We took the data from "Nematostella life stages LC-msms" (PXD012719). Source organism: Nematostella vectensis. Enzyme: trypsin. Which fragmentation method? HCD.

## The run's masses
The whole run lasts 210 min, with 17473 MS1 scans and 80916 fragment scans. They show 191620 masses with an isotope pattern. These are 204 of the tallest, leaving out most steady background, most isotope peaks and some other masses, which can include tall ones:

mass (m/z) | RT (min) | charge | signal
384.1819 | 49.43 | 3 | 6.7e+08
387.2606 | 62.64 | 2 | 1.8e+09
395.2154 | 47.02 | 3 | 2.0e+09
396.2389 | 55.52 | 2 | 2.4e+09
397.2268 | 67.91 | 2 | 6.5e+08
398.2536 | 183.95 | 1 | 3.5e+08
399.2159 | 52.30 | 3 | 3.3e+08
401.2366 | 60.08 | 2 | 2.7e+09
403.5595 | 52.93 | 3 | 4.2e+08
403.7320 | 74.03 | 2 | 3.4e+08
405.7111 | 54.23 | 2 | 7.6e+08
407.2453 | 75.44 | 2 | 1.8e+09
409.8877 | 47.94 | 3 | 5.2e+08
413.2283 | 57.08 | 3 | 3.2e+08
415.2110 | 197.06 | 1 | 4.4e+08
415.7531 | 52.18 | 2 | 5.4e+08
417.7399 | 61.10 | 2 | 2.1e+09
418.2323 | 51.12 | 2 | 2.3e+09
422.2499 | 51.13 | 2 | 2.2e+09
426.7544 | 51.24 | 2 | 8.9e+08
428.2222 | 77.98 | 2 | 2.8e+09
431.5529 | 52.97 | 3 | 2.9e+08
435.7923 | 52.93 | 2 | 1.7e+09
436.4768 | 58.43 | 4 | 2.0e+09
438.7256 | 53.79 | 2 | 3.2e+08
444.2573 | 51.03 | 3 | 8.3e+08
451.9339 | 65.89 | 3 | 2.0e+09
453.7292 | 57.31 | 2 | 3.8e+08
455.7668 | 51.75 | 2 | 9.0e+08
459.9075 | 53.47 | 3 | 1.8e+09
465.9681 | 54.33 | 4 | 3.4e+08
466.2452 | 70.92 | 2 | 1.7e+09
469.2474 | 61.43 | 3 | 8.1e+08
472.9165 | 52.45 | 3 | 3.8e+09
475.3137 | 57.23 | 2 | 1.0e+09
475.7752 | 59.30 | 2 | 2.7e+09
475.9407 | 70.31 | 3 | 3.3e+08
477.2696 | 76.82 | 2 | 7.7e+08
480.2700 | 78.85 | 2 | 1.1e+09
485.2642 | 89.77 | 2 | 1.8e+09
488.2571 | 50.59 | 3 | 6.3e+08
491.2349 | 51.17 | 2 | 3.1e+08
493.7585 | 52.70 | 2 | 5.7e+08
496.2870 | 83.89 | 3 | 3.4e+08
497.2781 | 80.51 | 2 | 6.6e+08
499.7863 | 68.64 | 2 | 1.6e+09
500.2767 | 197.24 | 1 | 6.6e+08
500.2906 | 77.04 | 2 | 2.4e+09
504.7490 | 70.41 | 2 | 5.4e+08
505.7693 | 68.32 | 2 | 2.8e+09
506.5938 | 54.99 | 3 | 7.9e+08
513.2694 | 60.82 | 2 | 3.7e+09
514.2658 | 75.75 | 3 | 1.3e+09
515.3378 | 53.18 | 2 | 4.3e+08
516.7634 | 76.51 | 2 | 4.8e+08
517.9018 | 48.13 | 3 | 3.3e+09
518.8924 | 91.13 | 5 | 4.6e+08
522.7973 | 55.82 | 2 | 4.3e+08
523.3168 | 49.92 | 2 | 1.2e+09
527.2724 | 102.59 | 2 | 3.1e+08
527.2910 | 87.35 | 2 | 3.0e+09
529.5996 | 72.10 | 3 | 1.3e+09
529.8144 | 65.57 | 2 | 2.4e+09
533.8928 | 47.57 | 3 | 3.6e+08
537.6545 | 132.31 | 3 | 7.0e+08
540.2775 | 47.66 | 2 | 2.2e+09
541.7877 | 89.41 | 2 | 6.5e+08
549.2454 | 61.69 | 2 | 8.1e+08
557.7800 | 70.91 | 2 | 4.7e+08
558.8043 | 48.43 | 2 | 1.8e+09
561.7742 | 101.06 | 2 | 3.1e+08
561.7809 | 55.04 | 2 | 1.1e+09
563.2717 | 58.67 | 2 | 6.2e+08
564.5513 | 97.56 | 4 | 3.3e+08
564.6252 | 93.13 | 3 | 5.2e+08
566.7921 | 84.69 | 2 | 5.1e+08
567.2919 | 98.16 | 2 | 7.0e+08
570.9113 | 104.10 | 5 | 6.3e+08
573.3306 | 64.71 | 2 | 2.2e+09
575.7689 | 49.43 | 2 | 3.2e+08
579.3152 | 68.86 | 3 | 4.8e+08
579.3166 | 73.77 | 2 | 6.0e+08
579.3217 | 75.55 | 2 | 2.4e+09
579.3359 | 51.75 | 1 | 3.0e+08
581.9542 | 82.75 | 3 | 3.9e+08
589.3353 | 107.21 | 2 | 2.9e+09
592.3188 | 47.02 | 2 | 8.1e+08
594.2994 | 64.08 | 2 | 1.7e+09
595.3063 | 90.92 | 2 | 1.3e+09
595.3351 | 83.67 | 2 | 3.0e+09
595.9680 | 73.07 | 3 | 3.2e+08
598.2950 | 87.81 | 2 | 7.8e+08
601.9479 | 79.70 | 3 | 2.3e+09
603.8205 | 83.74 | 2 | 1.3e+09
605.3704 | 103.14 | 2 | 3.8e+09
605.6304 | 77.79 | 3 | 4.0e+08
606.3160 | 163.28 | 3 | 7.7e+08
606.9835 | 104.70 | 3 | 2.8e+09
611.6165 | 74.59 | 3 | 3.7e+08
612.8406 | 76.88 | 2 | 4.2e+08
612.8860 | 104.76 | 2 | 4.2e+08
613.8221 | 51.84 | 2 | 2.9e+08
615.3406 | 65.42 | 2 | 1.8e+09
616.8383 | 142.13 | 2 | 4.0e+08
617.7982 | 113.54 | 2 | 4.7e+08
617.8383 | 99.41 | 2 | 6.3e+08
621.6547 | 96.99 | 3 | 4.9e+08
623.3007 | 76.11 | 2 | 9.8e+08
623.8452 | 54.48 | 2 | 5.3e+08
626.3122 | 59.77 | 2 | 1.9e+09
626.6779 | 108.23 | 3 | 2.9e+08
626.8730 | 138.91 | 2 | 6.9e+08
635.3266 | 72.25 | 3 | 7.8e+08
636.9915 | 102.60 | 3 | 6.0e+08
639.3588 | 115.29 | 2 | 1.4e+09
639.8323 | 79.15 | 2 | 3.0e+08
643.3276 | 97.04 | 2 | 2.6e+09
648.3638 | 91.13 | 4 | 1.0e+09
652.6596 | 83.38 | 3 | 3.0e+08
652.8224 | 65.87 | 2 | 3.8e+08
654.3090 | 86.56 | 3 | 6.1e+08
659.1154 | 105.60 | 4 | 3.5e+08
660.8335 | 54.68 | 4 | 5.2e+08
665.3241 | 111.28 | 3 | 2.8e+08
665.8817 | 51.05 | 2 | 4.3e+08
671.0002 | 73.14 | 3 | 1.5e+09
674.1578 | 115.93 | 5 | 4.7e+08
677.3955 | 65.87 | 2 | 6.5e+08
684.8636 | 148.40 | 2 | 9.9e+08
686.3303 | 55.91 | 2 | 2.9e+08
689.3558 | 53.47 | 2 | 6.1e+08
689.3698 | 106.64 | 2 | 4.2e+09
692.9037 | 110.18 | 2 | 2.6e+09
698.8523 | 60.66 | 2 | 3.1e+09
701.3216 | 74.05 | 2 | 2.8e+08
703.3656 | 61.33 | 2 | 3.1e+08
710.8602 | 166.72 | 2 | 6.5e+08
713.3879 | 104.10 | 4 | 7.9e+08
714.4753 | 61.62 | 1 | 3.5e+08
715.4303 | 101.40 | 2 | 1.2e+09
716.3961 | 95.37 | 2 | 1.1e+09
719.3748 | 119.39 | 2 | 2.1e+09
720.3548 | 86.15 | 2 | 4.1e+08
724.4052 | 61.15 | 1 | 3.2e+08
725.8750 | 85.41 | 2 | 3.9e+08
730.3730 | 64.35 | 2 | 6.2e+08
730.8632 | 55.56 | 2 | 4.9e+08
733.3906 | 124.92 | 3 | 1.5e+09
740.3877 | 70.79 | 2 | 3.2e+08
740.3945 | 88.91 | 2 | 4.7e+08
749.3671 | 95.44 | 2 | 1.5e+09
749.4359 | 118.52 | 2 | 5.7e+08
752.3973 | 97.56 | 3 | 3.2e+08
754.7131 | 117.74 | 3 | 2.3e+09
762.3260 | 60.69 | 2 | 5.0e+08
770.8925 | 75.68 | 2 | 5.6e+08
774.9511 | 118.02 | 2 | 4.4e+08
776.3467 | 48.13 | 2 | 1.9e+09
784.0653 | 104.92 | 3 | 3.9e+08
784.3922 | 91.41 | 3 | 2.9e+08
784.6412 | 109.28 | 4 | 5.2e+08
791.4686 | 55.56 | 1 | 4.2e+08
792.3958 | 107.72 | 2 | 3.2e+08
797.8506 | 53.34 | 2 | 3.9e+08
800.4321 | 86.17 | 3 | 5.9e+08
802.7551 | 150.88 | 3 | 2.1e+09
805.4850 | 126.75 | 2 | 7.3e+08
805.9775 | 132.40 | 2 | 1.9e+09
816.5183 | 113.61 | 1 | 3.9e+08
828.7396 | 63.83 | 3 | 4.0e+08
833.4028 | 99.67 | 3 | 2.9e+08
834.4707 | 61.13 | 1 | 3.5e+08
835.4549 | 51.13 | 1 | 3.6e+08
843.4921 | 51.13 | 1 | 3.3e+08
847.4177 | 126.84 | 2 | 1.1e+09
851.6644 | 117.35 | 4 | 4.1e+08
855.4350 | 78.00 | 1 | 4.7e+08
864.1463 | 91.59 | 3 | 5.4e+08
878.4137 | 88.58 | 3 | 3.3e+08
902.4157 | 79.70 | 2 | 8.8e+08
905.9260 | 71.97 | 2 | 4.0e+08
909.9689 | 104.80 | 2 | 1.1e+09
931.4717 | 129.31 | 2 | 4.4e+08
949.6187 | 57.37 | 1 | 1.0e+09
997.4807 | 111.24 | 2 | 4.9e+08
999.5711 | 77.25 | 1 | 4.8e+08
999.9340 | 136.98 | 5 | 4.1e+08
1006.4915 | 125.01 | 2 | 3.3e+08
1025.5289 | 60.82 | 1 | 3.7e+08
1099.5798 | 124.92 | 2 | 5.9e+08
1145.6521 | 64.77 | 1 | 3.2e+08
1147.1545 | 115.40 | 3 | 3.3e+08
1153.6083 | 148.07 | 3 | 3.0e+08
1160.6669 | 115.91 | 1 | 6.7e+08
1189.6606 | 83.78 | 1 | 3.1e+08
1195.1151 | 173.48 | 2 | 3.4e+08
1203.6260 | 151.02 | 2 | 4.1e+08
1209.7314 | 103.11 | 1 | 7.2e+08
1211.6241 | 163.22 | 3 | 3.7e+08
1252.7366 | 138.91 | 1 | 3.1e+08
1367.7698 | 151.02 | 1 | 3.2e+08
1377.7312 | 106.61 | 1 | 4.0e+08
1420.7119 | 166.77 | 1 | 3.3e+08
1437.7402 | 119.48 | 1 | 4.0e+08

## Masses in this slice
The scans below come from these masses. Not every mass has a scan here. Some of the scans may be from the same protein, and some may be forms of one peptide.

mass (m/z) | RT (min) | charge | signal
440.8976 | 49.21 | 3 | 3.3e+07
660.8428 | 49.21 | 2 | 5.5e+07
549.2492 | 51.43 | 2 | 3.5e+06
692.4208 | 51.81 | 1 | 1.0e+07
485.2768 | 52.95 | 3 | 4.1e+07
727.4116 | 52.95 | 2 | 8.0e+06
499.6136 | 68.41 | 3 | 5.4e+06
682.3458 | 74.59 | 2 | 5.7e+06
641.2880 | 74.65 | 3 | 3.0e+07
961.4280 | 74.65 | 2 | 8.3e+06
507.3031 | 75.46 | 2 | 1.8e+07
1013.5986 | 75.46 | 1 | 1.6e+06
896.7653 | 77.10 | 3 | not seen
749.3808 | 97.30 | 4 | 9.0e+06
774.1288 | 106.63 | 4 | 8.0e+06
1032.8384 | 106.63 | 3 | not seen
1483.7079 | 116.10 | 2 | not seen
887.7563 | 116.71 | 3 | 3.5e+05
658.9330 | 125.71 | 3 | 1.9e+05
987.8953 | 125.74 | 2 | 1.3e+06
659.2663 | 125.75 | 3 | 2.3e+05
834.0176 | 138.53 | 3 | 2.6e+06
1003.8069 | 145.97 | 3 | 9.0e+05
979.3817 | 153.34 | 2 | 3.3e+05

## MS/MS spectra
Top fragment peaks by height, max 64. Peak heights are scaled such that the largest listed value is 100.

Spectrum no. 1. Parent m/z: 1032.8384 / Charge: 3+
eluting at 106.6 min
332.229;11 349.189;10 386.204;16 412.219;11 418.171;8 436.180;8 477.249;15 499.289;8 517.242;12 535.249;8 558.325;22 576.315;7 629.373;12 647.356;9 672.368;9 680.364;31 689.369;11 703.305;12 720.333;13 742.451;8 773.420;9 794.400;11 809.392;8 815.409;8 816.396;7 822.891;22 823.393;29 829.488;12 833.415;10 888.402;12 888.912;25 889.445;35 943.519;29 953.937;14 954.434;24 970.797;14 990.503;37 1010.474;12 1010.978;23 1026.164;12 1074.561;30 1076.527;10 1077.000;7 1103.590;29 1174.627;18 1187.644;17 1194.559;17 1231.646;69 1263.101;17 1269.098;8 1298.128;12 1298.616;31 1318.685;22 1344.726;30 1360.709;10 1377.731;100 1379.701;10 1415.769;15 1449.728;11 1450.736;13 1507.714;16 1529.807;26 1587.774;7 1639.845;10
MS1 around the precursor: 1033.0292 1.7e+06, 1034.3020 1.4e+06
Leading candidate: IASNIAHDEGWLAEHMMIMGLTNPEGKK isolated at M+3 [good]
Ions assigned:
mz,ion
332.23,y3
386.20,b4
412.22,int(PEGK)
499.29,b5
558.33,y5
672.37,y6
689.37,b7-H2O
773.42,y7
822.89,b15++
823.39,b15++ isotope
943.52,y9
953.94,b17++
954.43,b17++ isotope
1010.47,b18++
1010.98,b18++ isotope
1026.16,precursor-NH3+++
1074.56,y10
1187.64,y11
1194.56,b11
1318.69,y12
1449.73,y13
1450.74,y13 isotope
1507.71,b14

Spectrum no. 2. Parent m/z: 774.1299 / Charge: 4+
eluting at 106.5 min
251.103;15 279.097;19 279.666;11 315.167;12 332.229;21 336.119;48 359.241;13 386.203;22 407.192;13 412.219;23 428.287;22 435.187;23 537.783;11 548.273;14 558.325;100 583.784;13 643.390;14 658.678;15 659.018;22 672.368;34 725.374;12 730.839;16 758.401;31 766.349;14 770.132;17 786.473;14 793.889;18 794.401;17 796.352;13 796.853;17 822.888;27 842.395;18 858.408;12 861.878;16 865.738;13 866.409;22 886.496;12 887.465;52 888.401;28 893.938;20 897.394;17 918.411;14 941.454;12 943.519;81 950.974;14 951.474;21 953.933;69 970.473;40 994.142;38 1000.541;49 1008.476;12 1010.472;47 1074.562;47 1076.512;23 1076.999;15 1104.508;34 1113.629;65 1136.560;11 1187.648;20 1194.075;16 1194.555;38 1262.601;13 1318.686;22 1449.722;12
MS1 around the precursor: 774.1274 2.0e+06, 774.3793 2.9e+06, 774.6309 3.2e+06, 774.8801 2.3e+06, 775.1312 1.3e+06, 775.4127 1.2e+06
Leading candidate: IASNIAHDEGWLAEHMMIMGLTNPEGKK [firm]
Ions assigned:
mz,ion
279.67,y5++
315.17,int(SNI)
332.23,y3
386.20,b4
412.22,int(PEGK)
537.78,y10++
558.33,y5
672.37,y6
725.37,y13++
793.89,y14++
822.89,b15++
858.41,y15++
865.74,y23+++
886.50,y8
888.40,b16++
893.94,y16++
941.45,y25+++
943.52,y9
953.93,b17++
970.47,y26+++
994.14,y27+++
1008.48,b10
1010.47,b18++
1074.56,y10
1104.51,b20++
1136.56,y20++
1187.65,y11
1194.08,y21++
1194.56,b11
1262.60,y22++
1318.69,y12
1449.72,y13
Likely interfering peptide: DYGVLLEDQGVALR [z=2] - b2 279.10, b3 336.12, y3 359.24, b4 435.19, b5 548.27, y6 643.39, y8 887.47, y9 1000.54, y10 1113.63

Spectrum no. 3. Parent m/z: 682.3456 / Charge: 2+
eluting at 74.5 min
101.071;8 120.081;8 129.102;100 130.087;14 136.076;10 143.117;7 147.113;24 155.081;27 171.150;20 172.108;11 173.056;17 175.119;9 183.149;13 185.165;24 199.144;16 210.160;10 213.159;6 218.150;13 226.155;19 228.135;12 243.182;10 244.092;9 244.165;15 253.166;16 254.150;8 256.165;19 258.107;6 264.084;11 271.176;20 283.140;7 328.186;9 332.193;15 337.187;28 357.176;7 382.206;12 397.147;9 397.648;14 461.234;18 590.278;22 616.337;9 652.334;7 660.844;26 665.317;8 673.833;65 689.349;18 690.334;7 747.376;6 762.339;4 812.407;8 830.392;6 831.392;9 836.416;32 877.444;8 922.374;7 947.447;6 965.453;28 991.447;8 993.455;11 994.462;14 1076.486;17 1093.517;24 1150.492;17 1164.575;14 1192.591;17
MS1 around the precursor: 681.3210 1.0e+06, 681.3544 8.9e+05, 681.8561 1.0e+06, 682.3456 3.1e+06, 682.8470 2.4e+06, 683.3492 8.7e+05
Leading candidate: [+43.0058]-KVQEFVEENAK [good]
Ions assigned:
mz,ion
101.07,imm Q
120.08,imm F
129.10,y1-H2O
130.09,y1-NH3
147.11,y1
172.11,b1
218.15,y2
243.18,a2
253.17,b2-H2O
254.15,b2-NH3
271.18,b2
332.19,y3
357.18,int(VQE)
382.21,b3-NH3
461.23,y4
590.28,y5
673.83,precursor-NH3++
689.35,y6
836.42,y7
947.45,y8-H2O
965.45,y8
1076.49,y9-NH3
1093.52,y9
1192.59,y10

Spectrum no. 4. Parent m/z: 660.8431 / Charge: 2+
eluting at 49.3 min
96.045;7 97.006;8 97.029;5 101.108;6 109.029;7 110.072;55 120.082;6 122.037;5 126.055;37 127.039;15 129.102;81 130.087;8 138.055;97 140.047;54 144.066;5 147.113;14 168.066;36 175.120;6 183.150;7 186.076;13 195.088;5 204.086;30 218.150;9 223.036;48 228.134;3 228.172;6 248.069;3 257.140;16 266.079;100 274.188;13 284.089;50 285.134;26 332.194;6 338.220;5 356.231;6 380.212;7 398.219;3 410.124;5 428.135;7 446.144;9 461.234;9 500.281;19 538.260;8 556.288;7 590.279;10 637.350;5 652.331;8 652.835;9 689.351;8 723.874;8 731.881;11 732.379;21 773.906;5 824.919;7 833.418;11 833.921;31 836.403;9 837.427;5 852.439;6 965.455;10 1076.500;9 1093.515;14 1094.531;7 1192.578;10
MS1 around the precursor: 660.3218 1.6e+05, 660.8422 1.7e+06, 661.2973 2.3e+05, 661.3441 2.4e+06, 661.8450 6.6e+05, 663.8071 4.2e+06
Compared with scan 3, this peptide measures about 43.00 Da lighter. Shared peaks include that scan's y3, y4, y5, y6, y7, y8, y9 and y10. Moved by the same mass: that scan's b2 to 228.17.
Leading candidate: KVQEFVEENAK [good]
Ions assigned:
mz,ion
101.11,a1
120.08,imm F
129.10,y1-H2O
130.09,y1-NH3
147.11,y1
218.15,y2
228.17,b2
332.19,y3
338.22,b3-H2O
356.23,b3
461.23,y4
538.26,y9-H2O++
590.28,y5
652.33,precursor-NH3++
652.84,precursor-NH3++ isotope
689.35,y6
836.40,y7
965.46,y8
1076.50,y9-NH3
1093.52,y9
1192.58,y10

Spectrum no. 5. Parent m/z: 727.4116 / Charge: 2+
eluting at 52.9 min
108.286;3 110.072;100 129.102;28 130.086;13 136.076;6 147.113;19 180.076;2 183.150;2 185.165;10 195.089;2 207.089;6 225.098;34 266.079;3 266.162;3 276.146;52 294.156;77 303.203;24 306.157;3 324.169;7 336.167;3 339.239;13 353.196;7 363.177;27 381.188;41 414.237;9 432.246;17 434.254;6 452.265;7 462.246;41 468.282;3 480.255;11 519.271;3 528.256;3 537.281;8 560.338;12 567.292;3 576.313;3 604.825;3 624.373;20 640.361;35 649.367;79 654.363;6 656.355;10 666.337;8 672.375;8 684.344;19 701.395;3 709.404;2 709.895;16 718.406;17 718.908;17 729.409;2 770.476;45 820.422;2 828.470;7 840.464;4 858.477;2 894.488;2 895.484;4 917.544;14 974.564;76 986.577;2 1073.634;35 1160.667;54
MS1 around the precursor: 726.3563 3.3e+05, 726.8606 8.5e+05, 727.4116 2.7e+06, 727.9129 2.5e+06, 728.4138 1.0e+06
Leading candidate: GVHSVGFPLKEGVK [firm]
Ions assigned:
mz,ion
110.07,imm H
129.10,a2
130.09,y1-NH3
147.11,y1
207.09,int(HS-H2O)
225.10,int(HS)
266.16,a3
276.15,b3-H2O
294.16,b3
303.20,y3
306.16,int(VHS-H2O)
324.17,int(VHS)
339.24,int(PLK)
363.18,b4-H2O
381.19,b4
414.24,y4-H2O
432.25,y4
462.25,b5-H2O
468.28,int(PLKE)
480.26,b5
519.27,b6-H2O
537.28,b6
560.34,y5
576.31,b11++
604.83,b12++
624.37,int(PLKEGV)
640.36,y12-H2O++
649.37,y12++
654.36,b13++
656.36,a7
666.34,b7-H2O
684.34,b7
718.41,precursor-H2O++
718.91,precursor-H2O++ isotope
770.48,y7
894.49,b9
917.54,y8
974.56,y9
1073.63,y10
1160.67,y11

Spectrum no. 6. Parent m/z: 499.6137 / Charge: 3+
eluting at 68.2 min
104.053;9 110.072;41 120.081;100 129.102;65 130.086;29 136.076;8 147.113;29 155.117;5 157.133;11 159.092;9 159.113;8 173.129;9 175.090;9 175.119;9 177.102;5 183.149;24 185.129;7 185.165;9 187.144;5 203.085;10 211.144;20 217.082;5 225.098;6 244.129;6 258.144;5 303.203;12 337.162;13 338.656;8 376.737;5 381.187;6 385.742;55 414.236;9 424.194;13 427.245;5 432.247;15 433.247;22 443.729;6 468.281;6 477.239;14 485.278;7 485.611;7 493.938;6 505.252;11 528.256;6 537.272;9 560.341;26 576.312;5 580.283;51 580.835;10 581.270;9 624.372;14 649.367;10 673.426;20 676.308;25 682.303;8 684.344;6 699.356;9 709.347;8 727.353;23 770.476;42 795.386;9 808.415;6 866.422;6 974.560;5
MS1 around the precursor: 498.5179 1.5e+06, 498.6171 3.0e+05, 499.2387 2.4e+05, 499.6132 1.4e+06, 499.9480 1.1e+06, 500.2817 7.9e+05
Relative to scan 5, this peptide measures about 43.01 Da heavier. The peaks in common include scan 5's y1, y3, y4, y5, y7, y9 and y12++. Shifted by that mass: that scan's b3 to 337.16, b4 to 424.19, b6 to 580.28, b7 to 727.35.
Leading candidate: [+43.0058]-GVHSVGFPLKEGVK [good]
Ions assigned:
mz,ion
110.07,imm H
120.08,imm F
129.10,y1-H2O
130.09,y1-NH3
147.11,y1
183.15,int(PL-CO)
211.14,int(PL)
225.10,int(HS)
244.13,int(SVG)
258.14,int(KE)
303.20,y3
337.16,b3
376.74,y7-H2O++
381.19,int(HSVG)
385.74,y7++
414.24,y4-H2O
424.19,b4
432.25,y4
433.25,y12+++
468.28,int(PLKE)
493.94,precursor-NH3+++
505.25,b5-H2O
560.34,y5
580.28,b6
580.84,y11++
624.37,int(PLKEGV)
649.37,y12++
673.43,y6
699.36,a7
709.35,b7-H2O
727.35,b7
770.48,y7
974.56,y9

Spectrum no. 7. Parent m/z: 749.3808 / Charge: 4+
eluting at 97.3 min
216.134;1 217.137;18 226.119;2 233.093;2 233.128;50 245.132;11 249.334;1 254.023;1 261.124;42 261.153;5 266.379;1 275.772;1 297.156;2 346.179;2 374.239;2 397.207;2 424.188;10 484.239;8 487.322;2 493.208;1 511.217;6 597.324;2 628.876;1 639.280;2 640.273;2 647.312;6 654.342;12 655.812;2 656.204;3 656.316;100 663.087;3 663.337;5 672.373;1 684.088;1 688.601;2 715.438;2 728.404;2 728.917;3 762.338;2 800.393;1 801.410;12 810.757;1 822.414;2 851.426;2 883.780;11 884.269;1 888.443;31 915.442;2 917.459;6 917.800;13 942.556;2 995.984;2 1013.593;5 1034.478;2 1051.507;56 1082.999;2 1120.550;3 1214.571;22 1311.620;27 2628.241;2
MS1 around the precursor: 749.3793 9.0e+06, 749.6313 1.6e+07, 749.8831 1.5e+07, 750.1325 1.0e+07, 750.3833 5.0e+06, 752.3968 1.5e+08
Leading candidate: LMTPAQIHIC[+57.0215]DGSDAENKANIEVLLNK [good]
Ions assigned:
mz,ion
217.14,a2
245.13,b2
261.15,y2
346.18,b3
374.24,y3
487.32,y4
663.09,y24++++
663.34,y24++++ isotope
715.44,y6
728.40,y13++
851.43,y23+++
883.78,y24+++
917.46,y25+++
917.80,y25+++ isotope
942.56,y8
1013.59,y9
1120.55,y20++
Likely interfering peptide: SVPYYSFGLSYSK [z=2] - y3 397.21, y4 484.24, y5 597.32, y6 654.34, y7 801.41, y8 888.44, y9 1051.51, y10 1214.57, y11 1311.62

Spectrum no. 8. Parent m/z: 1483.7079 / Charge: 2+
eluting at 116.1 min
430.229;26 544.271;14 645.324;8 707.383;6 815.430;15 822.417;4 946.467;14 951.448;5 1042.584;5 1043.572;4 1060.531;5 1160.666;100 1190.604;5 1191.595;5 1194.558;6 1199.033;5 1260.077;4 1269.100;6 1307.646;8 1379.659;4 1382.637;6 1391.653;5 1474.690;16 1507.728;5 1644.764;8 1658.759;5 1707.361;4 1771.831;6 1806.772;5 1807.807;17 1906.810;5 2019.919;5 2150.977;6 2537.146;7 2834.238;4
Leading candidate: IASNIAHDEGWLAEHMMIMGLTNPEGK isolated at M+1 [firm]
Ions assigned:
mz,ion
430.23,y4
544.27,y5
645.32,y6
707.38,b7
815.43,y8
822.42,b8
946.47,y9
951.45,b9
1190.60,y11
1194.56,b11
1260.08,b23-NH3++
1307.65,b12
1382.64,y25-NH3++
1474.69,precursor-NH3++
1507.73,b14
1644.76,b15
1658.76,y15
1771.83,y16
2019.92,b18
2150.98,b19

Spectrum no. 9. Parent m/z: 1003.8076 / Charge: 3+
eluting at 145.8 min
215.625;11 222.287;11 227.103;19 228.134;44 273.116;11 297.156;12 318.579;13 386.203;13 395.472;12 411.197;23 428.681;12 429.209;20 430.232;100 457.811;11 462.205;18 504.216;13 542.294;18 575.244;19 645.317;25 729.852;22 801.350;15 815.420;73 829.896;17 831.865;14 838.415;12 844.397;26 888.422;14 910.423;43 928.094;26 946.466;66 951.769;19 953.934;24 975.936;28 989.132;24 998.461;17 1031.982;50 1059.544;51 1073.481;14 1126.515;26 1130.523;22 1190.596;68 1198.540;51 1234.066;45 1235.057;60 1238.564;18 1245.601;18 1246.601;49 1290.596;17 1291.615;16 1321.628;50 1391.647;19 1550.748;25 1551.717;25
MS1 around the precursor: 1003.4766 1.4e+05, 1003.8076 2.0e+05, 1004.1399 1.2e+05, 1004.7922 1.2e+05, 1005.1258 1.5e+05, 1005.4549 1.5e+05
Leading candidate: no reliable match

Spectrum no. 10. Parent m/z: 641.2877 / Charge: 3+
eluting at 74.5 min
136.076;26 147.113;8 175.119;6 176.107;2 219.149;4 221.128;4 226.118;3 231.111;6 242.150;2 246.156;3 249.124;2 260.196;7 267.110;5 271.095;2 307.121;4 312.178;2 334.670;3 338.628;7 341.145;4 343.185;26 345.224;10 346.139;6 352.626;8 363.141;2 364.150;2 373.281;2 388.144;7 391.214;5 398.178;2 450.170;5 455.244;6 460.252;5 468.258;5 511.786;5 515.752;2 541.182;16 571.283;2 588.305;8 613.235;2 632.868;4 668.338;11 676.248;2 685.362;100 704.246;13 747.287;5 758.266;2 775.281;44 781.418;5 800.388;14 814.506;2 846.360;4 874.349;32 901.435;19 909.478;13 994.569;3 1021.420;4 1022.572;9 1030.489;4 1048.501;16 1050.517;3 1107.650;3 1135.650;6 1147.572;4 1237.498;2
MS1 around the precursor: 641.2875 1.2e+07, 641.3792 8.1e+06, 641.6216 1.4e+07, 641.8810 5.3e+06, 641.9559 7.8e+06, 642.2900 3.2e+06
Leading candidate: HENC[+57.0215]YAVFTDPQDVAR [firm]
Ions assigned:
mz,ion
136.08,imm Y
175.12,y1
221.13,int(FT-CO)
226.12,int(PQ)
231.11,int(FT-H2O)
246.16,y2
249.12,int(FT)
267.11,b2
271.10,b4++
334.67,y6-NH3++
341.15,int(DPQ)
343.19,y6++
345.22,y3
346.14,int(FTD-H2O)
352.63,b5++
363.14,b3-H2O
364.15,int(FTD)
388.14,b6++
460.25,y4
515.75,y9-H2O++
541.18,b4
571.28,y5-NH3
588.31,y5
668.34,y6-NH3
676.25,a5
685.36,y6
704.25,b5
747.29,a6
775.28,b6
800.39,y7
846.36,a7
874.35,b7
901.44,y8
1021.42,b8
1030.49,y9-H2O
1048.50,y9
1147.57,y10
1237.50,b10

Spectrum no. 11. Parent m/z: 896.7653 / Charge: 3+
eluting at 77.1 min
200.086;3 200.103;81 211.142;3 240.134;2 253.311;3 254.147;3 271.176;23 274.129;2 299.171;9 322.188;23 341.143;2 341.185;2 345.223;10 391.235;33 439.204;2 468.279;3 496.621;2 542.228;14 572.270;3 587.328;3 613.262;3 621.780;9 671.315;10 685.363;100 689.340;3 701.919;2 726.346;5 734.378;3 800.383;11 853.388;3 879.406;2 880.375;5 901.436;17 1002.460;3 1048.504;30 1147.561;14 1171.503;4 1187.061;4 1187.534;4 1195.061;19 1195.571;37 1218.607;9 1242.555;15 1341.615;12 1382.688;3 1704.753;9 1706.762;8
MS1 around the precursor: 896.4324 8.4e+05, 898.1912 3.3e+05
Compared with scan 10, this peptide measures about 766.43 Da heavier. Shared peaks include scan 10's y3, y6, y7, y8 and y9.
Leading candidate: GAAVPLEKHEN[+0.9840]C[+57.0215]YAVFTDPQDVAR [tentative] / GAAVPLEKHENC[+57.0215]YAVFTDPQDVAR isolated at M+1 [speculative]
A deamidated peptide is hard to tell from a heavier isotope of the unmodified one.
Ions assigned for the leading candidate:
mz,ion
200.10,b3
211.14,int(PL)
271.18,a4
299.17,b4
341.14,int(DPQ)
345.22,y3
468.28,int(PLEK)
685.36,y6
734.38,int(PLEKHE)
800.38,y7
901.44,y8
1002.46,b18++
1048.50,y9
1147.56,b11
1218.61,y11

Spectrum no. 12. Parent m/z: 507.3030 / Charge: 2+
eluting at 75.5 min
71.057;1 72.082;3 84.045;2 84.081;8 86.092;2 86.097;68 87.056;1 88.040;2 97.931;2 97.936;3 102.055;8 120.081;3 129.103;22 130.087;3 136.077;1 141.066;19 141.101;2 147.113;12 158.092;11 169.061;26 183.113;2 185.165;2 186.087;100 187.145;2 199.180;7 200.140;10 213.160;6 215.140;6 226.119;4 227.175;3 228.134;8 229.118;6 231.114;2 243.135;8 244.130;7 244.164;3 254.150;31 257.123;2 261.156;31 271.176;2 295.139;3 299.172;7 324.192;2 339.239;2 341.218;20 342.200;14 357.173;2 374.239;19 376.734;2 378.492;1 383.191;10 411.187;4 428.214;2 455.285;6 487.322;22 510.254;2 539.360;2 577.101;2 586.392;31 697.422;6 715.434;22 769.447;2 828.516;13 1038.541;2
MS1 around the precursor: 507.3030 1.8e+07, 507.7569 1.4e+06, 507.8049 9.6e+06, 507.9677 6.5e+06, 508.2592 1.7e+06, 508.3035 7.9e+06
Compared with scan 7, the neutral mass is about 1980.90 Da lighter. The peaks in common include that scan's y2, y3, y4 and y6.
Leading candidate: ANIEVLLNK [firm]
Ions assigned:
mz,ion
72.08,imm V
84.05,imm E-H2O
84.08,imm K-NH3
86.10,imm L/I
87.06,imm N
102.06,imm E
129.10,y1-H2O
130.09,y1-NH3
147.11,y1
158.09,a2
169.06,b2-NH3
185.17,int(VL-CO)
186.09,b2
199.18,int(LL-CO)
200.14,int(NI-CO)
213.16,int(VL)
215.14,int(IE-CO)
227.18,int(LL)
228.13,int(NI)
229.12,int(EV)
243.14,int(IE)
244.13,y2-NH3
244.16,y4++
261.16,y2
271.18,a3
299.17,b3
324.19,int(IEV-H2O)
341.22,int(LLN)
342.20,int(IEV)
374.24,y3
411.19,b4-NH3
428.21,b4
455.29,int(IEVL)
487.32,y4
510.25,b5-NH3
586.39,y5
697.42,y6-H2O
715.43,y6
828.52,y7

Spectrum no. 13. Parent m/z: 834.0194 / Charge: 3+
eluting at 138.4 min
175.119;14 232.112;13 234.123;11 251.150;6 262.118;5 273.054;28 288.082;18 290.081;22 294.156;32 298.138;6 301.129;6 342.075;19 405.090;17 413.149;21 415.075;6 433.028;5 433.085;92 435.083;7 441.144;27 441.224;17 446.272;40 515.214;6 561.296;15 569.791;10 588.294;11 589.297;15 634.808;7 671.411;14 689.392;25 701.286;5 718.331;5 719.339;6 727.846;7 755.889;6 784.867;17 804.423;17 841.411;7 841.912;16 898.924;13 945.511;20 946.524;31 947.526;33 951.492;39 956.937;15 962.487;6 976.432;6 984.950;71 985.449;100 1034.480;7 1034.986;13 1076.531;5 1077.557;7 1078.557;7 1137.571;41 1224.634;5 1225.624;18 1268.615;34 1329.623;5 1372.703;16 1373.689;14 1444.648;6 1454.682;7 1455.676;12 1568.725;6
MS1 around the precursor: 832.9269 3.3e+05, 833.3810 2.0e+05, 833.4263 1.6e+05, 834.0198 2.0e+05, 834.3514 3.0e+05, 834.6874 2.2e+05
Leading candidate: C[+39.9949]EC[+57.0215]VGDDINWMWFDKDGTLR [fair]
Ions assigned:
mz,ion
175.12,y1
273.05,b2
288.08,int(GDD)
290.08,int(EC[+57.0215])
301.13,int(NW)
405.09,a3
415.08,b3-H2O
433.09,b3
446.27,y4
561.30,y5
634.81,y10++
689.39,y6
719.34,y11-NH3++
727.85,y11++
784.87,y12++
804.42,y7
841.41,y13++
898.92,y14++
951.49,y8
976.43,y16-NH3++
984.95,y16++
985.45,y16++ isotope
1034.48,y17++
1034.99,y17++ isotope
1137.57,y9
1268.62,y10
1454.68,y11
1568.73,y12

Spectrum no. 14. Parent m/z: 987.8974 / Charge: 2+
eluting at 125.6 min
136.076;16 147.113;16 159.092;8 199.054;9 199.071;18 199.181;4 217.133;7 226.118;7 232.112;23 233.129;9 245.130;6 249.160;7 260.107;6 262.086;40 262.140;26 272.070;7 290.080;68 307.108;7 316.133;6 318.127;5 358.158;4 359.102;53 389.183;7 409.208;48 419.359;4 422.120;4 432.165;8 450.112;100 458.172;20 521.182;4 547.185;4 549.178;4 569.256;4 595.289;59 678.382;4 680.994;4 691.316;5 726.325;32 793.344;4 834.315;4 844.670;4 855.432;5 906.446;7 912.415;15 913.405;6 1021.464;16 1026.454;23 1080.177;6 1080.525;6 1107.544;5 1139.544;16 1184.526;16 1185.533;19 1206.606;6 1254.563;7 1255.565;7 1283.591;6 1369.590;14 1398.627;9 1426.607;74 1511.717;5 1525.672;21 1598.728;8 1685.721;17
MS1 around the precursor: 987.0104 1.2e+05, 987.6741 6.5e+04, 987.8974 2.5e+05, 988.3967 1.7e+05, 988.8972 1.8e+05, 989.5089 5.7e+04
Leading candidate: C[+57.0215]EC[+57.0215]VGDDINWMWFDK [firm]
Ions assigned:
mz,ion
147.11,y1
159.09,imm W
232.11,int(C[+57.0215]V-CO)
260.11,int(C[+57.0215]V)
262.09,a2
262.14,y2
272.07,b2-H2O
290.08,b2
318.13,int(WM)
409.21,y3
422.12,a3
450.11,b3
521.18,a4
549.18,b4
595.29,y4
726.33,y5
912.42,y6
1026.45,y7
1139.54,y8
1254.56,y9
1255.57,y9 isotope
1369.59,y10
1426.61,y11
1525.67,y12
1685.72,y13

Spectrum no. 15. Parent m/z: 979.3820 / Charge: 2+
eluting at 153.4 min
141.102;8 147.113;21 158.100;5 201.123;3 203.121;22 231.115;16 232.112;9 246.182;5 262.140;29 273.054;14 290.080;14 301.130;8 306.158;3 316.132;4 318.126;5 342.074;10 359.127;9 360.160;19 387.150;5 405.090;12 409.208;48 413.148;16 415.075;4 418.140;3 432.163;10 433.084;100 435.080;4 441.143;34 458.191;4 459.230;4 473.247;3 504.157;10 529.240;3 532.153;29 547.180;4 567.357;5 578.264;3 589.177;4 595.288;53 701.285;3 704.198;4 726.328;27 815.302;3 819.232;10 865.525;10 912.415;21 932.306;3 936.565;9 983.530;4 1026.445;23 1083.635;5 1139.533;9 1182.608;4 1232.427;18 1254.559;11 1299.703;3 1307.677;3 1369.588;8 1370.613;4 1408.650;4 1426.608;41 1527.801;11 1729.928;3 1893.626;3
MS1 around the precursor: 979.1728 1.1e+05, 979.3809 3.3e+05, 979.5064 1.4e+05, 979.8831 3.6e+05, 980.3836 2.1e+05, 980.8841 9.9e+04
Against scan 14, the neutral mass is about 17.03 Da lighter. Shared peaks include that scan's y4, y5, y6, y7, y8, y9, y10 and y11. Shifted by that mass: scan 14's b2 to 273.05, b3 to 433.08, b4 to 532.15.
Leading candidate: C[+39.9949]EC[+57.0215]VGDDINWMWFDK [fair]
Ions assigned:
mz,ion
147.11,y1
262.14,y2
273.05,b2
290.08,int(EC[+57.0215])
301.13,int(NW)
318.13,int(WM)
387.15,int(VGDD)
405.09,a3
409.21,y3
415.08,b3-H2O
433.08,b3
458.19,int(DDIN)
504.16,a4
529.24,int(DINW)
532.15,b4
578.26,y4-NH3
589.18,b5
595.29,y4
704.20,b6
726.33,y5
819.23,b7
912.42,y6
932.31,b8
1026.45,y7
1139.53,y8
1232.43,b10
1254.56,y9
1369.59,y10
1426.61,y11

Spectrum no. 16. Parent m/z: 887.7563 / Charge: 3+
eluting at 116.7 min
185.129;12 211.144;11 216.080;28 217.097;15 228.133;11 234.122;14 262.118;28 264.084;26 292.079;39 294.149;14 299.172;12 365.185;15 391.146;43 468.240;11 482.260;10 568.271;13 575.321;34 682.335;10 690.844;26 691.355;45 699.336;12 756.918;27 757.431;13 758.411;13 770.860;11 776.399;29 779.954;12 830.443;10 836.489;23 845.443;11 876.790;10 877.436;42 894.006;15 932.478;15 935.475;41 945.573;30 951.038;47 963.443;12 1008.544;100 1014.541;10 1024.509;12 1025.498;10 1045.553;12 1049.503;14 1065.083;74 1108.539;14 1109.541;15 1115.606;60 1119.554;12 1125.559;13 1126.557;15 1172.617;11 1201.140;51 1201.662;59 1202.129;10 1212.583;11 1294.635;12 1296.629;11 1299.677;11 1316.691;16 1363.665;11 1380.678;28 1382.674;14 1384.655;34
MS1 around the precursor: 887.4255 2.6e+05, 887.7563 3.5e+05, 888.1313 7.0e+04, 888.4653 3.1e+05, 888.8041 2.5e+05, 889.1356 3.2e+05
Leading candidate: AINPESGFFGVC[+57.0215]PGTTFTSNPIAM[+15.9949]K isolated at M+2 [firm]
Ions assigned:
mz,ion
185.13,b2
294.15,y2
299.17,b3
365.19,y3
575.32,y5
682.34,y13-NH3++
690.84,y13++
770.86,y14++
776.40,y7
877.44,y8
963.44,b9
1024.51,y9
1108.54,y10-NH3
1109.54,y10-NH3 isotope
1119.55,b11
1125.56,y10
1126.56,y10 isotope
1316.69,y13-CH4SO
1363.67,y13-NH3
1380.68,y13

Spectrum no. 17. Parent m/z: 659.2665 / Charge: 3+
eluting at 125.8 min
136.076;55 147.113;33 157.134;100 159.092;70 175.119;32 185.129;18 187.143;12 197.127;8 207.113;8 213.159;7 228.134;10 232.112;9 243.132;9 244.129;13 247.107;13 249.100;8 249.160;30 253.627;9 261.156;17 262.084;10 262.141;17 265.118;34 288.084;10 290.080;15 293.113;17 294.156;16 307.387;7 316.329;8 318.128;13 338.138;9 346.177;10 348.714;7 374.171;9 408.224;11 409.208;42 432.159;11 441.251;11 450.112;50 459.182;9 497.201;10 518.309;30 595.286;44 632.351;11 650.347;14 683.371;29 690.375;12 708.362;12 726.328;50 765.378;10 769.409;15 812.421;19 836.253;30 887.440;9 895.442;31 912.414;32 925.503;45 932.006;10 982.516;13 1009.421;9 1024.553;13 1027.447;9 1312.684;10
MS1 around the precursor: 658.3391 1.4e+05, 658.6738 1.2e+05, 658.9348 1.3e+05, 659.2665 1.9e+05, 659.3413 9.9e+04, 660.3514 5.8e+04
Leading candidate: C[+57.0215]EC[+57.0215]VGDDINWMWFDK isolated at M+1 [firm]
Ions assigned:
mz,ion
147.11,y1
159.09,imm W
244.13,y2-H2O
262.08,a2
262.14,y2
288.08,int(GDD)
290.08,b2
409.21,y3
450.11,b3
595.29,y4
726.33,y5
836.25,b7
912.41,y6
1009.42,y7-NH3

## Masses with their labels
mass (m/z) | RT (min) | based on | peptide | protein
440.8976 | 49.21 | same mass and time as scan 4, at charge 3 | KVQEFVEENAK | phosphoenolpyruvate carboxykinase (GTP) (A7S416)
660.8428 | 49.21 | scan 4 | KVQEFVEENAK | phosphoenolpyruvate carboxykinase (GTP) (A7S416)
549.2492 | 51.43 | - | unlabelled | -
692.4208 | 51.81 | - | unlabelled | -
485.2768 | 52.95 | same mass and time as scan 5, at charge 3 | GVHSVGFPLKEGVK | phosphoenolpyruvate carboxykinase (GTP) (A7S416)
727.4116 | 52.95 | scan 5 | GVHSVGFPLKEGVK | phosphoenolpyruvate carboxykinase (GTP) (A7S416)
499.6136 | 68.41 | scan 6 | [+43.0058]-GVHSVGFPLKEGVK | phosphoenolpyruvate carboxykinase (GTP) (A7S416)
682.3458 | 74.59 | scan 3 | [+43.0058]-KVQEFVEENAK | phosphoenolpyruvate carboxykinase (GTP) (A7S416)
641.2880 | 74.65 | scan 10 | HENC[+57.0215]YAVFTDPQDVAR | phosphoenolpyruvate carboxykinase (GTP) (A7S416)
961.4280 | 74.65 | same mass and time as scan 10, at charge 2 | HENC[+57.0215]YAVFTDPQDVAR | phosphoenolpyruvate carboxykinase (GTP) (A7S416)
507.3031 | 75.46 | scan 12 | ANIEVLLNK | phosphoenolpyruvate carboxykinase (GTP) (A7S416)
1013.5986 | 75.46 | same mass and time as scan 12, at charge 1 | ANIEVLLNK | phosphoenolpyruvate carboxykinase (GTP) (A7S416)
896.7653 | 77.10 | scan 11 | GAAVPLEKHEN[+0.9840]C[+57.0215]YAVFTDPQDVAR (uncertain) | phosphoenolpyruvate carboxykinase (GTP) (A7S416), if the peptide is right
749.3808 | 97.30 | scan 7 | LMTPAQIHIC[+57.0215]DGSDAENKANIEVLLNK | phosphoenolpyruvate carboxykinase (GTP) (A7S416)
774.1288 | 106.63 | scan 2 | IASNIAHDEGWLAEHMMIMGLTNPEGKK | phosphoenolpyruvate carboxykinase (GTP) (A7S416)
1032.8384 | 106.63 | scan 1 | IASNIAHDEGWLAEHMMIMGLTNPEGKK isolated at M+3 | phosphoenolpyruvate carboxykinase (GTP) (A7S416)
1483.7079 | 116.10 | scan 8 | IASNIAHDEGWLAEHMMIMGLTNPEGK isolated at M+1 | phosphoenolpyruvate carboxykinase (GTP) (A7S416)
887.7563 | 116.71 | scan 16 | AINPESGFFGVC[+57.0215]PGTTFTSNPIAM[+15.9949]K isolated at M+2 | phosphoenolpyruvate carboxykinase (GTP) (A7S416)
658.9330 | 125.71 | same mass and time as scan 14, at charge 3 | C[+57.0215]EC[+57.0215]VGDDINWMWFDK | phosphoenolpyruvate carboxykinase (GTP) (A7S416)
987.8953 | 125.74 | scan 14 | C[+57.0215]EC[+57.0215]VGDDINWMWFDK | phosphoenolpyruvate carboxykinase (GTP) (A7S416)
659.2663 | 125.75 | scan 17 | C[+57.0215]EC[+57.0215]VGDDINWMWFDK isolated at M+1 | phosphoenolpyruvate carboxykinase (GTP) (A7S416)
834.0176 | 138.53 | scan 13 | C[+39.9949]EC[+57.0215]VGDDINWMWFDKDGTLR (uncertain) | phosphoenolpyruvate carboxykinase (GTP) (A7S416), if the peptide is right
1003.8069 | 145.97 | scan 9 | unlabelled | -
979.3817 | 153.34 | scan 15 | C[+39.9949]EC[+57.0215]VGDDINWMWFDK (uncertain) | phosphoenolpyruvate carboxykinase (GTP) (A7S416), if the peptide is right

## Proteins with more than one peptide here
- Scans 1, 2, 3, 4, 5, 6, 7, 8, 10, 12, 14, 16 and 17: 9 peptides of phosphoenolpyruvate carboxykinase (GTP) (NEMVEDRAFT_v1g166166, A7S416). These scans cover residues 17-54, 63-78, 184-197, 241-268, 296-310 and 316-340 of its 619 residues. Scans 11, 13 and 15 may belong here too.